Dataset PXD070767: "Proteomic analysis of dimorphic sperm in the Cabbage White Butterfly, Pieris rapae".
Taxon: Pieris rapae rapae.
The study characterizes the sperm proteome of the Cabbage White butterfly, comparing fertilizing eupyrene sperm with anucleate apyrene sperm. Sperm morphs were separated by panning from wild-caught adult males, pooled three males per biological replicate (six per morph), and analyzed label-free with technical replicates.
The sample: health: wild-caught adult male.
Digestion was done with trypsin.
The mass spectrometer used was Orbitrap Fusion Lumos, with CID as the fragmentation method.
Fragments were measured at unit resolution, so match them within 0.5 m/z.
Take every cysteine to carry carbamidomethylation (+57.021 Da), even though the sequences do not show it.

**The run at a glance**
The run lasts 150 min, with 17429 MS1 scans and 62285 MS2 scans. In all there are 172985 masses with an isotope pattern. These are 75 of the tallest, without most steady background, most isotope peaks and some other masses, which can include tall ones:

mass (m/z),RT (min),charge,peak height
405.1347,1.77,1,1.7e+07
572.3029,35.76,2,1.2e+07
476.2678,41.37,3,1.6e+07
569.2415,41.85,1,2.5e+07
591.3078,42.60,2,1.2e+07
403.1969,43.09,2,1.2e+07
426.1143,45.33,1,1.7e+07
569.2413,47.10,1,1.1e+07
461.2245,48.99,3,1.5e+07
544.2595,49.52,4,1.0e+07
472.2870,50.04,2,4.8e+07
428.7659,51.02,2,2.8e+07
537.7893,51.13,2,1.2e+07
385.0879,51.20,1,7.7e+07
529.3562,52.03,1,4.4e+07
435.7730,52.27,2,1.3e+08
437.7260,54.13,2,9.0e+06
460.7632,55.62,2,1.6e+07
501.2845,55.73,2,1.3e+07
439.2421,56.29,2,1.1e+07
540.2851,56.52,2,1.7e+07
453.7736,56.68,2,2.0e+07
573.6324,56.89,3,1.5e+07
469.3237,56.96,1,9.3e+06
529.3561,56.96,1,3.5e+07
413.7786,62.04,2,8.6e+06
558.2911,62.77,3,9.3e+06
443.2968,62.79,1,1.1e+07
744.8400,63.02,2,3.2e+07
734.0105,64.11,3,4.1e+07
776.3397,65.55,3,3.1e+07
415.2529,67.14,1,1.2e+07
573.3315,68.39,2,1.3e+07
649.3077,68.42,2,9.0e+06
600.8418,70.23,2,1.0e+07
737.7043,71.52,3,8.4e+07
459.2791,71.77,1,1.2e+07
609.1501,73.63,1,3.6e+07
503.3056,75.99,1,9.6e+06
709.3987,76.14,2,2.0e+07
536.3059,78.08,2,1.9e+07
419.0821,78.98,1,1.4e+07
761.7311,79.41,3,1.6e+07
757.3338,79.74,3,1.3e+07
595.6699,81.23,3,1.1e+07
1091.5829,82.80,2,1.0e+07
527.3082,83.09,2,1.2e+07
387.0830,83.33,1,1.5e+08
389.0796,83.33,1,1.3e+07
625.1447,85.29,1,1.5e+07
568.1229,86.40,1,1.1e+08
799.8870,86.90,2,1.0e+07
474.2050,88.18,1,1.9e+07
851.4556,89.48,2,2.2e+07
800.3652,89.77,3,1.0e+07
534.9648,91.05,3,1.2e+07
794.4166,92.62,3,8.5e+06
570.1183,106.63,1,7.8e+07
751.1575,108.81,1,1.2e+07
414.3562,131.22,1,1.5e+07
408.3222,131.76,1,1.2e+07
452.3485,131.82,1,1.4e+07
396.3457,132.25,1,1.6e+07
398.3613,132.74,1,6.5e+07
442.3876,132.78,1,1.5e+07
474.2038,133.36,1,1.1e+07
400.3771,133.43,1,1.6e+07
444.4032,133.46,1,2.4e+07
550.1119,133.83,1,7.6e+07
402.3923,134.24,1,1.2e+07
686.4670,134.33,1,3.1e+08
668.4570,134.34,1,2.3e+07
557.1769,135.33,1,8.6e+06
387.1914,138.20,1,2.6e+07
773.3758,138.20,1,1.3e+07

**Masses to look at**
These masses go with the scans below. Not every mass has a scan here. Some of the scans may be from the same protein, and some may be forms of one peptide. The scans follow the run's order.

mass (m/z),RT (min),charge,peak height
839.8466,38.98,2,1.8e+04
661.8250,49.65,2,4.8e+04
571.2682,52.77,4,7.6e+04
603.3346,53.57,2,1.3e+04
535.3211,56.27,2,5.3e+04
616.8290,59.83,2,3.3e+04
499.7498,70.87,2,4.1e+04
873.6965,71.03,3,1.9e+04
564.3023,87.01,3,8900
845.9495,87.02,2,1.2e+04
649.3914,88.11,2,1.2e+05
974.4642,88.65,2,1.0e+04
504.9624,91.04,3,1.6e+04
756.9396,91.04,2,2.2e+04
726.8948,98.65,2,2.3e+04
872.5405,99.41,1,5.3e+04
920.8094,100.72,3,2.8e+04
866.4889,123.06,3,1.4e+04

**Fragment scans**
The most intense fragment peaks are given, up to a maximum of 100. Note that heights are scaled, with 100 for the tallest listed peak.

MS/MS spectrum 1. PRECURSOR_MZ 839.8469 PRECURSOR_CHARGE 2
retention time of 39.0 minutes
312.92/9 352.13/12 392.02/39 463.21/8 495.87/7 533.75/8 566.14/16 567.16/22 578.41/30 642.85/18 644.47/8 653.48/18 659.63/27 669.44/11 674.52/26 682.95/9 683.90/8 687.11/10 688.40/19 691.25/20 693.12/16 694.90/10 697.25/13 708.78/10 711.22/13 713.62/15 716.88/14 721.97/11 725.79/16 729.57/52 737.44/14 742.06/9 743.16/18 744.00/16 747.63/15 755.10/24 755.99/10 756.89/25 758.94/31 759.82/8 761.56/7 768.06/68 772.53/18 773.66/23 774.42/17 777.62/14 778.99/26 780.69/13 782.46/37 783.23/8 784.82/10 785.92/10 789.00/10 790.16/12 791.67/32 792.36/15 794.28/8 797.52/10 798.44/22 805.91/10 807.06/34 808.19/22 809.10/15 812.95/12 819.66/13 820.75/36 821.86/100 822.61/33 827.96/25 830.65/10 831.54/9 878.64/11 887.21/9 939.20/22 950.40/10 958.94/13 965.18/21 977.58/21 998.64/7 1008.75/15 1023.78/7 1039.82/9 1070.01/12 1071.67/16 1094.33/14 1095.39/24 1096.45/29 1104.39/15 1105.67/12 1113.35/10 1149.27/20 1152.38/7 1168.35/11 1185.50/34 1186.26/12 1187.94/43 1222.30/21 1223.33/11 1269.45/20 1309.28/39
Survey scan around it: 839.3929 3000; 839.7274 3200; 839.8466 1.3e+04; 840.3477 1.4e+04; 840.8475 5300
Peaks accounted for: 392.02 = y3, 1094.33 = y10, 1222.30 = y12, 1309.28 = y13, 768.06 = y16^2, 352.13 = b5-H2O, 567.16 = b8-H2O, 1269.45 = b15-H2O, 1223.33 = y12+i
Call: SGPAGSGAEGDACAVCGR
Match probability: 90%

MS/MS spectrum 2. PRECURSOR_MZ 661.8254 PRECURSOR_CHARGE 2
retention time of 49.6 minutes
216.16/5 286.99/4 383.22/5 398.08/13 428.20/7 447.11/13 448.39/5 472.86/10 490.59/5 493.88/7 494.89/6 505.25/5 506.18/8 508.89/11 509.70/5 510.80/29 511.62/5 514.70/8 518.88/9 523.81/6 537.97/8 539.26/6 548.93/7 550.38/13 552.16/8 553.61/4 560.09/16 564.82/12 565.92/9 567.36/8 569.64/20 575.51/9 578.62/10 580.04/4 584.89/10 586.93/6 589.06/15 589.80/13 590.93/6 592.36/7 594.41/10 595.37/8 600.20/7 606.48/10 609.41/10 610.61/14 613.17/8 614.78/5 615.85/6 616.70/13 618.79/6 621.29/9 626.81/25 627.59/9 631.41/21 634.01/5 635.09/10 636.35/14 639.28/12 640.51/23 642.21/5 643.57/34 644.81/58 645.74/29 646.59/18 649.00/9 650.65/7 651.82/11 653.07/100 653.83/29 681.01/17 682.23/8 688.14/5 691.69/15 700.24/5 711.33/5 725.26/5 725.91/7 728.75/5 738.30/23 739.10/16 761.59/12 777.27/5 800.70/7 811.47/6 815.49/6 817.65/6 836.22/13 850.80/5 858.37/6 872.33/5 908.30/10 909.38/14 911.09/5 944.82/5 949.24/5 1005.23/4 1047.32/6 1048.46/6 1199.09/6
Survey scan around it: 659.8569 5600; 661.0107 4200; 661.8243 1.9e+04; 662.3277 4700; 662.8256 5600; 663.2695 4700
Peaks accounted for: 447.11 = y4, 594.41 = y5, 681.01 = y6, 738.30 = y7, 908.30 = y9, 216.16 = b3, 642.21 = b8, 1047.32 = b12, 398.08 = b5-NH3, 711.33 = b9-H2O, 858.37 = b10-H2O, 653.07 = precursor-H2O^2
Call: GASQAGLGSFGNTR
Match probability: 80%

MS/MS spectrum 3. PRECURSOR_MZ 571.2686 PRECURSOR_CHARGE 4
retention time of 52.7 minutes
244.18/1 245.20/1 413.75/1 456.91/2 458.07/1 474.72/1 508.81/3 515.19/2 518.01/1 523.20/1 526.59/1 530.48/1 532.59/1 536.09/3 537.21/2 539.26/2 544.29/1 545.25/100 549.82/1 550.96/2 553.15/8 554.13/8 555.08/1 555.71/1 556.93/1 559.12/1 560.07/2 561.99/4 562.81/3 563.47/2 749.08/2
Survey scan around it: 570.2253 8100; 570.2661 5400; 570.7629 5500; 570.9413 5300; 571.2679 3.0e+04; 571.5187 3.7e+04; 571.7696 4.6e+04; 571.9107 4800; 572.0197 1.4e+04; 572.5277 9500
Peaks accounted for: none
Call: none found

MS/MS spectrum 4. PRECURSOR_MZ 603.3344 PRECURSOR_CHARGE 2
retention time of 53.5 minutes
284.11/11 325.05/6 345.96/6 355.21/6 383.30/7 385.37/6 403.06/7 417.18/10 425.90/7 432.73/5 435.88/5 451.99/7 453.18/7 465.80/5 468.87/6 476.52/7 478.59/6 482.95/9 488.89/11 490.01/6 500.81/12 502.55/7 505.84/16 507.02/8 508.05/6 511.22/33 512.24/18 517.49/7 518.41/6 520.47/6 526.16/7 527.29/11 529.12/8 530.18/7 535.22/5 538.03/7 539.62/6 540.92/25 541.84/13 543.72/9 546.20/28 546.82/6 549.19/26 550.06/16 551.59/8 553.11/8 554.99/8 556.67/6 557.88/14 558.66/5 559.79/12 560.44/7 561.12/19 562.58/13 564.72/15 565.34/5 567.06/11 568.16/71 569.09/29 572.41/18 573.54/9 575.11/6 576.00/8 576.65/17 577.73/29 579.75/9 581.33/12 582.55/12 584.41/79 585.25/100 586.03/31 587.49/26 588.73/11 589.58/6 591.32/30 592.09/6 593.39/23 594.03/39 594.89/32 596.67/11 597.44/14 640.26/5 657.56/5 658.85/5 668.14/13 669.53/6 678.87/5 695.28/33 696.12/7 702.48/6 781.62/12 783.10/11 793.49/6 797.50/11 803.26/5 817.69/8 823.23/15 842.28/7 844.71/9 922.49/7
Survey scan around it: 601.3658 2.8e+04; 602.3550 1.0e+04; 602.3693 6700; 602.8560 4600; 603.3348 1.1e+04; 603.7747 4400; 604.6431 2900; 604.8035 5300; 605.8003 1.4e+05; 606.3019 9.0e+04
Peaks accounted for: 581.33 = y5, 695.28 = y7, 823.23 = y8, 922.49 = y9, 284.11 = b3, 383.30 = b4, 511.22 = b5, 568.16 = b6, 355.21 = a4, 594.03 = precursor-H2O^2, 569.09 = b6+i, 696.12 = y7+i
Call: ALVVQGGYVSGR
Match probability: 90%

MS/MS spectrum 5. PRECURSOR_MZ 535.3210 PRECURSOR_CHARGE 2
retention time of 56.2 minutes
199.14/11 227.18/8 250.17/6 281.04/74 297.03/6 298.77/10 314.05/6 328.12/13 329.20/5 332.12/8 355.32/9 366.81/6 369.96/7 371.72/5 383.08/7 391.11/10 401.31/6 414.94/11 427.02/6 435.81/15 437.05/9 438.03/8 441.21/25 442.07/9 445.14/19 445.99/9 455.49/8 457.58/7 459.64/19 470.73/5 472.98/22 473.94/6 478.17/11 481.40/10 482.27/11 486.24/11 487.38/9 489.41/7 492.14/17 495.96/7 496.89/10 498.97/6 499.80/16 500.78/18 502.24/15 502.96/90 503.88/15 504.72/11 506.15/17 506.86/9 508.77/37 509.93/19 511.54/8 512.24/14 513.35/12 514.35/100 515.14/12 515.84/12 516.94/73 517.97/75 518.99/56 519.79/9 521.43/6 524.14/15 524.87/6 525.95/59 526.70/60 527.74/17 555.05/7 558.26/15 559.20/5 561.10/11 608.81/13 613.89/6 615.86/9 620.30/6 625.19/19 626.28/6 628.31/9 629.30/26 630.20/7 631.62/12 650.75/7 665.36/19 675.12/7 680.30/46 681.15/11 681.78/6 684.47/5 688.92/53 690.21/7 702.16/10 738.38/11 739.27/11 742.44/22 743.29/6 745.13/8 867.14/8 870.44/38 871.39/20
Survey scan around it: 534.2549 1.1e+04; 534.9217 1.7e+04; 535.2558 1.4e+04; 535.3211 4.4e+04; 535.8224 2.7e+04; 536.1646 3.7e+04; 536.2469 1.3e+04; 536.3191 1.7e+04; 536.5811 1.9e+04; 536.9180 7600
Peaks accounted for: 332.12 = y3, 445.14 = y4, 558.26 = y5, 629.30 = y6, 742.44 = y7, 870.44 = y8, 435.81 = y8^2, 328.12 = b3, 441.21 = b4, 512.24 = b5, 625.19 = b6, 738.38 = b7, 314.05 = y3-H2O, 525.95 = precursor-H2O^2, 442.07 = b4+i, 559.20 = y5+i, 626.28 = b6+i, 630.20 = y6+i, 743.29 = y7+i, 871.39 = y8+i
Call: AQQIALLQGK
Match probability: 99%

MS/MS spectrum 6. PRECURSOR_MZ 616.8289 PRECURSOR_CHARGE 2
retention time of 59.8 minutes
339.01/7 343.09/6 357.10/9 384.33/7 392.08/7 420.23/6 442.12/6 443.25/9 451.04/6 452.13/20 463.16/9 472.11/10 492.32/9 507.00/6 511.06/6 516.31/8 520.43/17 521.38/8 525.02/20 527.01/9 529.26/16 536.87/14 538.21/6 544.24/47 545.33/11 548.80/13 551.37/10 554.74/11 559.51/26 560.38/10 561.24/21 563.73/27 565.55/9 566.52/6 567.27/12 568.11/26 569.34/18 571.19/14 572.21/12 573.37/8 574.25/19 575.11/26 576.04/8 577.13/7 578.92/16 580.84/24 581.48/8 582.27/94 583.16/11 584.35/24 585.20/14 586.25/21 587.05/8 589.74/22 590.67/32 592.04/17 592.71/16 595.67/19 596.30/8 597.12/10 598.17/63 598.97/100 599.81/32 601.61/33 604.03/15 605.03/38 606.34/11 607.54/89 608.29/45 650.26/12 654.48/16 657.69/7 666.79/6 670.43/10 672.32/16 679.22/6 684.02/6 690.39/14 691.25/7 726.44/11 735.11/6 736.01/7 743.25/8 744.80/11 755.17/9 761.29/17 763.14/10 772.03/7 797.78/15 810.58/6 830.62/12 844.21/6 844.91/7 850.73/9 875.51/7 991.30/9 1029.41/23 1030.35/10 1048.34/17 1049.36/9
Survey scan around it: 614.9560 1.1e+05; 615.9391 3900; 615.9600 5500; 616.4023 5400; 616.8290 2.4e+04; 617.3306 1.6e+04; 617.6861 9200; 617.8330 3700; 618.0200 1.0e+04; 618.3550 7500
Peaks accounted for: 561.24 = y5, 690.39 = y6, 761.29 = y7, 1048.34 = y10, 343.09 = b4, 472.11 = b5, 672.32 = b7, 1029.41 = b10, 607.54 = precursor-H2O^2, 691.25 = y6+i, 1030.35 = b10+i, 1049.36 = y10+i
Call: LAGTEAEPFIGK
Match probability: 99%

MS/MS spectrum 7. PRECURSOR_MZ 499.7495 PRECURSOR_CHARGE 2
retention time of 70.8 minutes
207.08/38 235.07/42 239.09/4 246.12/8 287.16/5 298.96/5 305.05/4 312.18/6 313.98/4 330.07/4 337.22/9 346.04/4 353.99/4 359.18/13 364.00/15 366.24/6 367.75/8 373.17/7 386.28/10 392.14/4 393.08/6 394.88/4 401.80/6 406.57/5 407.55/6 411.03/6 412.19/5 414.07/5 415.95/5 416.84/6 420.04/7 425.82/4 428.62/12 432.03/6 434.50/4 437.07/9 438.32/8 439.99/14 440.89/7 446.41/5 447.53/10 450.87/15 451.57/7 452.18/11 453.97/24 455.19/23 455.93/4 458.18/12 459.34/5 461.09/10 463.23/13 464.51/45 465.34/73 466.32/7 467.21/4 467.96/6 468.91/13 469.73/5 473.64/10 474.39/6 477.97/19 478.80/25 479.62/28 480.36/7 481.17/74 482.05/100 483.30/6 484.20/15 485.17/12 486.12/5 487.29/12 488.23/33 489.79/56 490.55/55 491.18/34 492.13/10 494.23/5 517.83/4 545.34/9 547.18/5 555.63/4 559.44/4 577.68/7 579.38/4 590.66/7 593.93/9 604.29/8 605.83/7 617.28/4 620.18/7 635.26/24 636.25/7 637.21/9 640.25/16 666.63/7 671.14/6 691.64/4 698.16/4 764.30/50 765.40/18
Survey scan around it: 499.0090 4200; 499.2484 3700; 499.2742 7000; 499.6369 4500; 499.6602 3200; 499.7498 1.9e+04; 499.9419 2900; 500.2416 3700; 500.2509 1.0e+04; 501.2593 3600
Peaks accounted for: 246.12 = y2, 359.18 = y3, 488.23 = y4, 635.26 = y5, 764.30 = y6, 235.07 = b2, 364.00 = b3, 640.25 = b5, 617.28 = y5-H2O, 346.04 = b3-H2O, 207.08 = a2, 491.18 = precursor-H2O^2, 636.25 = y5+i, 765.40 = y6+i
Call: SFEFELAR
Match probability: 99%

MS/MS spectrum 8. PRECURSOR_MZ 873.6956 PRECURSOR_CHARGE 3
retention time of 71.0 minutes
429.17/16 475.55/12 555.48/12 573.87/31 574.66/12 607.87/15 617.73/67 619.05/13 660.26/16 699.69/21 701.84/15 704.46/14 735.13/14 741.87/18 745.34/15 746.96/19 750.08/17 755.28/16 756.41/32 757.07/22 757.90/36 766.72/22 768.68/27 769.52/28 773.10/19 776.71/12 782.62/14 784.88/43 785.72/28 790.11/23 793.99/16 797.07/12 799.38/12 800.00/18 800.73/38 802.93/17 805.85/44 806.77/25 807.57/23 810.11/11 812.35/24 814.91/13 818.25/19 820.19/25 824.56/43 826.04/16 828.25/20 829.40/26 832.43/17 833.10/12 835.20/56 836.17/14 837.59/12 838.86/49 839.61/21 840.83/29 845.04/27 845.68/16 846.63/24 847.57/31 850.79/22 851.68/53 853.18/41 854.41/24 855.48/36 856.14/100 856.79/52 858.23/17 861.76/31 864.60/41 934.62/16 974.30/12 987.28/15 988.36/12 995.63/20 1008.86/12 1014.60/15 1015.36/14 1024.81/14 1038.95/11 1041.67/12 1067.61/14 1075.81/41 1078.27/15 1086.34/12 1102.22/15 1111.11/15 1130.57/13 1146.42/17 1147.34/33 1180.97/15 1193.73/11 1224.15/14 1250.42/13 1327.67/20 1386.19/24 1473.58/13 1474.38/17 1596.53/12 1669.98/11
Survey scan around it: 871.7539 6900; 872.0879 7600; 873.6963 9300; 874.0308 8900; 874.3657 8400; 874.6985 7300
Peaks accounted for: 1146.42 = y11, 573.87 = y11^2, 617.73 = y12^2, 756.41 = y14^2, 1075.81 = y19^2, 1180.97 = y21^2, 1473.58 = b12, 835.20 = b14^2
Call: EEPICACTFDYSPVCGTDGQGQK
Match probability: 90%

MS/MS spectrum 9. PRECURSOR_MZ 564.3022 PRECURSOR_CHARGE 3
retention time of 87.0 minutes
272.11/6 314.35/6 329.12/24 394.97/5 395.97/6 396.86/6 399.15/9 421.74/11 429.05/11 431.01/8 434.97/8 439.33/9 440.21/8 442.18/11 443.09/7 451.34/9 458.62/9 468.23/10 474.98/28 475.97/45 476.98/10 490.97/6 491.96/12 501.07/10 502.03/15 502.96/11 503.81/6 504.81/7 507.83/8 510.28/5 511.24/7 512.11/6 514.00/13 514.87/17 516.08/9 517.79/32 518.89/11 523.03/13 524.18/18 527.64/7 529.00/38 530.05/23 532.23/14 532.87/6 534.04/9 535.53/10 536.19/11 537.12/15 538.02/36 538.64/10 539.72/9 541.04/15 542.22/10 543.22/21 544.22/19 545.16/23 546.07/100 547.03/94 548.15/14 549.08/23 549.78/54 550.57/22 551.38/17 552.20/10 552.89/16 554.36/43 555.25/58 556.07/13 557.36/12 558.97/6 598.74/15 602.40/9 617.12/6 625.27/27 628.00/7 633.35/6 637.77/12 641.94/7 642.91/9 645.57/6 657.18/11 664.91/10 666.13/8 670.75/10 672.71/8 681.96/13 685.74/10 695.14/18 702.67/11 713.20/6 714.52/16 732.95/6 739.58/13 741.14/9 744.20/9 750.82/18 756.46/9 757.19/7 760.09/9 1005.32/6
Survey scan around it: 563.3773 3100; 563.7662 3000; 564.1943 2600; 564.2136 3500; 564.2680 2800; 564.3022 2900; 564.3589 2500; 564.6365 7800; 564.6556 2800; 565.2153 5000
Peaks accounted for: 329.12 = y3, 442.18 = y4, 543.22 = y5, 756.46 = y7, 468.23 = b9^2, 517.79 = b10^2, 625.27 = b12^2, 681.96 = b13^2, 657.18 = y6 or b7-H2O
Call: VSACVSAFIVNTLGPR
Match probability: 90%

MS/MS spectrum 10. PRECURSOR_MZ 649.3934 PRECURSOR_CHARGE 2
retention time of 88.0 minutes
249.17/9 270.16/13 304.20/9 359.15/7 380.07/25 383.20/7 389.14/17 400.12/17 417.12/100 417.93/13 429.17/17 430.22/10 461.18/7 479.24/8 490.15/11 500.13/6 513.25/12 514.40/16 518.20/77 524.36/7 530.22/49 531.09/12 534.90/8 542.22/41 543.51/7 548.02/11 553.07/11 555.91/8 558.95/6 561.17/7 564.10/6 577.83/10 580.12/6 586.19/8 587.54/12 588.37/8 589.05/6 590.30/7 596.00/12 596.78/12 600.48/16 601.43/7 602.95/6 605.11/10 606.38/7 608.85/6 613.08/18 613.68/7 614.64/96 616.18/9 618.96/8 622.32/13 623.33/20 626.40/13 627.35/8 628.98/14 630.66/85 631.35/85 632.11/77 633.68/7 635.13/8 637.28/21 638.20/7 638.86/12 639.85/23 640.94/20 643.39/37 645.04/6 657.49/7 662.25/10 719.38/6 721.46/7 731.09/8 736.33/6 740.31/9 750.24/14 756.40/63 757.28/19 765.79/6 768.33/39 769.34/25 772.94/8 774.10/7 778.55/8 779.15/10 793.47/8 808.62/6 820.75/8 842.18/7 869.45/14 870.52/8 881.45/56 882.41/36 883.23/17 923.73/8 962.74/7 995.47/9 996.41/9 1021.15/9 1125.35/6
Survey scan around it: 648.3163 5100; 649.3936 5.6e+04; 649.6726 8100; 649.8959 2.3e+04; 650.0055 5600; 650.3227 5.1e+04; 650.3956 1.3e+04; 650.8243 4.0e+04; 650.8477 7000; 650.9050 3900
Peaks accounted for: 417.12 = y3, 530.22 = y4, 643.39 = y5, 756.40 = y6, 869.45 = y7, 429.17 = b4, 542.22 = b5, 768.33 = b7, 881.45 = b8, 995.47 = b9, 400.12 = y3-NH3, 524.36 = b5-H2O, 637.28 = b6-H2O, 417.93 = y3+i, 531.09 = y4+i, 638.20 = b6-H2O+i, 757.28 = y6+i, 870.52 = y7+i, 882.41 = b8+i
Call: LSDLILILNQR
Match probability: 99%

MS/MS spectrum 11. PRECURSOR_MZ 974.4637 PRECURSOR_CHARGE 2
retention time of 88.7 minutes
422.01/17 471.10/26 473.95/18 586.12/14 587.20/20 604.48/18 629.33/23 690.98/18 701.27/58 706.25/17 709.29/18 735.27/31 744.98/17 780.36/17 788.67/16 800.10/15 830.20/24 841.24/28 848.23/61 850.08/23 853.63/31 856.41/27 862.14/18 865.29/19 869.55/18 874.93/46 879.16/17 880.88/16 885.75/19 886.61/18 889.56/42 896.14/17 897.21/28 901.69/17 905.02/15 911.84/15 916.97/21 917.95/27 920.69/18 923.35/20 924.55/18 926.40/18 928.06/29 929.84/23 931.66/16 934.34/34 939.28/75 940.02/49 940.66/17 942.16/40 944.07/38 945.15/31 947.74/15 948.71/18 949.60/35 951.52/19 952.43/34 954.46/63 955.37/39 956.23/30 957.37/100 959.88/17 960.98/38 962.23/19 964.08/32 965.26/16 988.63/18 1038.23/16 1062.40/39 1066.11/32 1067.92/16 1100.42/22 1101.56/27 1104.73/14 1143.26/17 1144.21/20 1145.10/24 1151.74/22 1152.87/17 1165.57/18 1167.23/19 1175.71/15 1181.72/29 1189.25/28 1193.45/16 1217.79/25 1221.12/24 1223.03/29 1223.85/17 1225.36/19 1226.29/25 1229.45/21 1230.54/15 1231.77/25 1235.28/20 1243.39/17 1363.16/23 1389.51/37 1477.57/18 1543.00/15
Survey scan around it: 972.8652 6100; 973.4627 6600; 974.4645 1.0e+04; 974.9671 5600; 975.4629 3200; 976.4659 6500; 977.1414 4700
Peaks accounted for: 471.10 = y4, 586.12 = y5, 701.27 = y6, 848.23 = y7, 1062.40 = y9, 1225.36 = y10, 1100.42 = b9, 1477.57 = b12, 706.25 = b6-NH3, 1229.45 = b10-H2O, 1230.54 = b10-H2O+i
Call: GFVQQYYTLFDDPAQR
Match probability: 90%

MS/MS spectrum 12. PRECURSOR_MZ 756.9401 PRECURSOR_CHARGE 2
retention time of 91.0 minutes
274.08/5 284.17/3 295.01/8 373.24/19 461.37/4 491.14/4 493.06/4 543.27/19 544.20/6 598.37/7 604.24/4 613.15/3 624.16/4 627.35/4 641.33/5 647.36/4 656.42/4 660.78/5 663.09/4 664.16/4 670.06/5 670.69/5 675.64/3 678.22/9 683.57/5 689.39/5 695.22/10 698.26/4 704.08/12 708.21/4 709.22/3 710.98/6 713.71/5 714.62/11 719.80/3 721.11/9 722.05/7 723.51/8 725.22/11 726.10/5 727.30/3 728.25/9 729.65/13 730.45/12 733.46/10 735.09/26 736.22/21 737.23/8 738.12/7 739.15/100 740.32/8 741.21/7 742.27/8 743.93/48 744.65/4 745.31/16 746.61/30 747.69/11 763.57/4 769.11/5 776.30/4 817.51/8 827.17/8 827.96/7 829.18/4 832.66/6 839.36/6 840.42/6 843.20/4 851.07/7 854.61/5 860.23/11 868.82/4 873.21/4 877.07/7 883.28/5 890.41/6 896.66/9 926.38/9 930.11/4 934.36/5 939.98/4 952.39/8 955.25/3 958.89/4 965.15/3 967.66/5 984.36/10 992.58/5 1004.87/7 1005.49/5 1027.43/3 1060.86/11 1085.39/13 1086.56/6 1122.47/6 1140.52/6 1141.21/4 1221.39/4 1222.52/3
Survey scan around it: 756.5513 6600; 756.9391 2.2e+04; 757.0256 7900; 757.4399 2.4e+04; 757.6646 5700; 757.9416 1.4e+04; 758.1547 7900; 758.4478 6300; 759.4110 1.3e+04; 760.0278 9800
Peaks accounted for: 274.08 = y2, 373.24 = y3, 984.36 = y9, 1085.39 = y10, 743.93 = b7, 1027.43 = b10, 1140.52 = b11, 952.39 = b9-H2O, 1122.47 = b11-H2O, 1221.39 = b12-H2O, 543.27 = y5 or y10^2, 1086.56 = y10+i
Call: EQGLTSQLLGIVVR
Match probability: 90%

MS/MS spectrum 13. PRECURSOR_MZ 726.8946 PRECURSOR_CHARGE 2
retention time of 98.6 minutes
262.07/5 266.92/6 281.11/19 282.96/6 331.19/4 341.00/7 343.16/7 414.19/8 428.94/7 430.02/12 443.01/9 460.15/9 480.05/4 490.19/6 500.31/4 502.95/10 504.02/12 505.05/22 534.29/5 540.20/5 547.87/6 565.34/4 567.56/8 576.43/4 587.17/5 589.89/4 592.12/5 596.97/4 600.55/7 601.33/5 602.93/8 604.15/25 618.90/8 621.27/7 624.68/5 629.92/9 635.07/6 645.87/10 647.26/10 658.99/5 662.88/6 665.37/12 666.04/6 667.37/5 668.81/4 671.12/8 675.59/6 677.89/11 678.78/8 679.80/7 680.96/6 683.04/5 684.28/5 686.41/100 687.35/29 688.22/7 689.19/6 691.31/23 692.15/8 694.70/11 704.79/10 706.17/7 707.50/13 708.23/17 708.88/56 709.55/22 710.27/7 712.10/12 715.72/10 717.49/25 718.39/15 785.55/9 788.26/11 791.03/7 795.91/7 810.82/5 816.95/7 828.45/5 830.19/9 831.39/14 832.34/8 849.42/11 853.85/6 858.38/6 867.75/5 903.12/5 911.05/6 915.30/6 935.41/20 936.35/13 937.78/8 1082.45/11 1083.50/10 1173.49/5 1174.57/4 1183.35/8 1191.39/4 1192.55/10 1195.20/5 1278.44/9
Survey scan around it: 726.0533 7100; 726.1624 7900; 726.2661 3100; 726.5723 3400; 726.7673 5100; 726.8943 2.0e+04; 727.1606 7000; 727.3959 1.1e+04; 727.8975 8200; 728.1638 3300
Peaks accounted for: 262.07 = y2, 604.15 = y5, 717.49 = y6, 788.26 = y7, 935.41 = y8, 1082.45 = y9, 691.31 = y12^2, 665.37 = b6, 849.42 = b8, 1278.44 = b12, 587.17 = y5-NH3, 500.31 = b5-H2O, 647.26 = b6-H2O, 831.39 = b8-H2O, 1173.49 = b11-H2O, 343.16 = a4, 718.39 = y6+i, 832.34 = b8-H2O+i, 936.35 = y8+i
Call: ASVLFFALNDLSR
Match probability: 99%

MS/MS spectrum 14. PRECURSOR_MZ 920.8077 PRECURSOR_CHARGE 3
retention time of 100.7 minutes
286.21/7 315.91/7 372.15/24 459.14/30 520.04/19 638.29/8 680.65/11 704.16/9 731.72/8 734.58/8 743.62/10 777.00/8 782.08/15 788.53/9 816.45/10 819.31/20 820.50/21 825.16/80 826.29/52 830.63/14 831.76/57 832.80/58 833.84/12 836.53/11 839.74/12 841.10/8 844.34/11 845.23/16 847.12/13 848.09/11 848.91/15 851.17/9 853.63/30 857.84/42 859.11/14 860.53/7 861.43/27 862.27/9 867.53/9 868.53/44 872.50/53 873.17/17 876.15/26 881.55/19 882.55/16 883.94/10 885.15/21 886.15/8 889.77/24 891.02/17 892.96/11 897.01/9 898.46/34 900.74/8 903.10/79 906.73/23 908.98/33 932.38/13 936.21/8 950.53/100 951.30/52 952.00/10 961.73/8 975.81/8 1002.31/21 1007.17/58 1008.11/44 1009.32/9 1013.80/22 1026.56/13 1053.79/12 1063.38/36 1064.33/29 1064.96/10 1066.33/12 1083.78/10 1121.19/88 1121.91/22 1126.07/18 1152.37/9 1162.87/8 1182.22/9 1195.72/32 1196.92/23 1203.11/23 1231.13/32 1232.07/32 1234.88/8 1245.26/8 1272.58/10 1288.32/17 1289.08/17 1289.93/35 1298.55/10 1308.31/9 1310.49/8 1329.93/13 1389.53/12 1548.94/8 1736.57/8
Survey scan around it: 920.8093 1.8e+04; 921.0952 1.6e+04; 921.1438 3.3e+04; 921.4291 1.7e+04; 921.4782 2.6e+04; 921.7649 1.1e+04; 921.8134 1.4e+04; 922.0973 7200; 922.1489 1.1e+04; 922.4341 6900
Peaks accounted for: none
Call: no reliable match

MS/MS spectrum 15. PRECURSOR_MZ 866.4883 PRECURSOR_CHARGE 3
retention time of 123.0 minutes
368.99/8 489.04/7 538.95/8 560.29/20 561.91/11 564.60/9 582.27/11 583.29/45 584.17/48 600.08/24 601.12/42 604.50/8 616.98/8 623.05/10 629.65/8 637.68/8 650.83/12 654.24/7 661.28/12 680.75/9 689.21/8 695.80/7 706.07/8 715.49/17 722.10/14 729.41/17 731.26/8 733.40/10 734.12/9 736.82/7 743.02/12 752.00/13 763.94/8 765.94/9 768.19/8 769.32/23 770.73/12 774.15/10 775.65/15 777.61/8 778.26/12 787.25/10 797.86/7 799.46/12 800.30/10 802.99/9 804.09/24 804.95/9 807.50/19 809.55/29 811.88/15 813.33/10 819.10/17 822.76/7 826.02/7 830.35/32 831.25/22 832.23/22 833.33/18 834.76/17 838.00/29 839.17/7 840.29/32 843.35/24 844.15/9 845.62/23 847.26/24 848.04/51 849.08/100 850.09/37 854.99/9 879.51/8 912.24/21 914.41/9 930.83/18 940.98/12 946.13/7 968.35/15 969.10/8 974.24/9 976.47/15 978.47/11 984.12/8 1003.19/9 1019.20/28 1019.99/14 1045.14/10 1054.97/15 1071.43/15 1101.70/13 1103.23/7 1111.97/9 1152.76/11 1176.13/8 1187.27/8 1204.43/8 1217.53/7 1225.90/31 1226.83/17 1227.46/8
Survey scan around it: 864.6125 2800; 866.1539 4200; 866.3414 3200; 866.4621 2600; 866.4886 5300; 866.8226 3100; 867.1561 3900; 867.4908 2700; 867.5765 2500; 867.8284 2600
Peaks accounted for: none
Call: unidentified

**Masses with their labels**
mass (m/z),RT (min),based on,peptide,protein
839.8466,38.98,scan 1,SGPAGSGAEGDACAVCGR,C2HC/C3H-type domain-containing protein (A0A9P0TMS7)
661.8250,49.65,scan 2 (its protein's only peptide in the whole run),GASQAGLGSFGNTR (uncertain),"Calponin-homology (CH) domain-containing protein (A0A9P0X9C0), if the peptide is right (rests on one peptide)"
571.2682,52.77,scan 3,unassigned,-
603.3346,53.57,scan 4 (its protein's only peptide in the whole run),ALVVQGGYVSGR,Coronin (A0A9P0TED0) (rests on one peptide)
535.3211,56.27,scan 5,AQQIALLQGK,Coiled-coil domain-containing protein 13 (A0A821KRI3)
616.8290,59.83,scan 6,LAGTEAEPFIGK,C2HC/C3H-type domain-containing protein (A0A9P0TMS7)
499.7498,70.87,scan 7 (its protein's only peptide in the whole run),SFEFELAR,Aminotransferase class I/classII large domain-containing protein (A0A9P0XE87) (rests on one peptide)
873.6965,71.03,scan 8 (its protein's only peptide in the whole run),EEPICACTFDYSPVCGTDGQGQK,Kazal-like domain-containing protein (A0A9P0TH97) (rests on one peptide)
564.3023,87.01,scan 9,VSACVSAFIVNTLGPR,AAA+ ATPase domain-containing protein (A0A9P0SLW3)
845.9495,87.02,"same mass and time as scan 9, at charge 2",VSACVSAFIVNTLGPR,AAA+ ATPase domain-containing protein (A0A9P0SLW3)
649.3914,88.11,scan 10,LSDLILILNQR,Coiled-coil domain-containing protein 13 (A0A821KRI3)
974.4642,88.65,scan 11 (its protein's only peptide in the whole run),GFVQQYYTLFDDPAQR,NTF2-related export protein (A0A9P0WYY2) (rests on one peptide)
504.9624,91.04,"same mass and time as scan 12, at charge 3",EQGLTSQLLGIVVR,AAA+ ATPase domain-containing protein (A0A9P0SLW3)
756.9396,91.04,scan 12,EQGLTSQLLGIVVR,AAA+ ATPase domain-containing protein (A0A9P0SLW3)
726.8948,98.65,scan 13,ASVLFFALNDLSR,AAA+ ATPase domain-containing protein (A0A9P0SLW3)
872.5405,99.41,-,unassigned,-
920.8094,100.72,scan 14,unassigned,-
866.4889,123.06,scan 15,unassigned,-

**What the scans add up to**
- Scans 1 and 6: 2 peptides of C2HC/C3H-type domain-containing protein (PIBRA_LOCUS7963, A0A9P0TMS7, Pieris brassicae). These scans cover residues 297-314 and 346-357 of its 454 residues.
- Scans 5 and 10: 2 peptides of Coiled-coil domain-containing protein 13 (PMACD_LOCUS117, A0A821KRI3, Pieris macdunnoughi). These scans cover residues 203-212 and 400-410 of its 572 residues.
- Scans 9, 12 and 13: 3 peptides of AAA+ ATPase domain-containing protein (PIBRA_LOCUS550, A0A9P0SLW3, Pieris brassicae). These scans cover residues 2245-2258, 2348-2360 and 2533-2548 of its 3150 residues.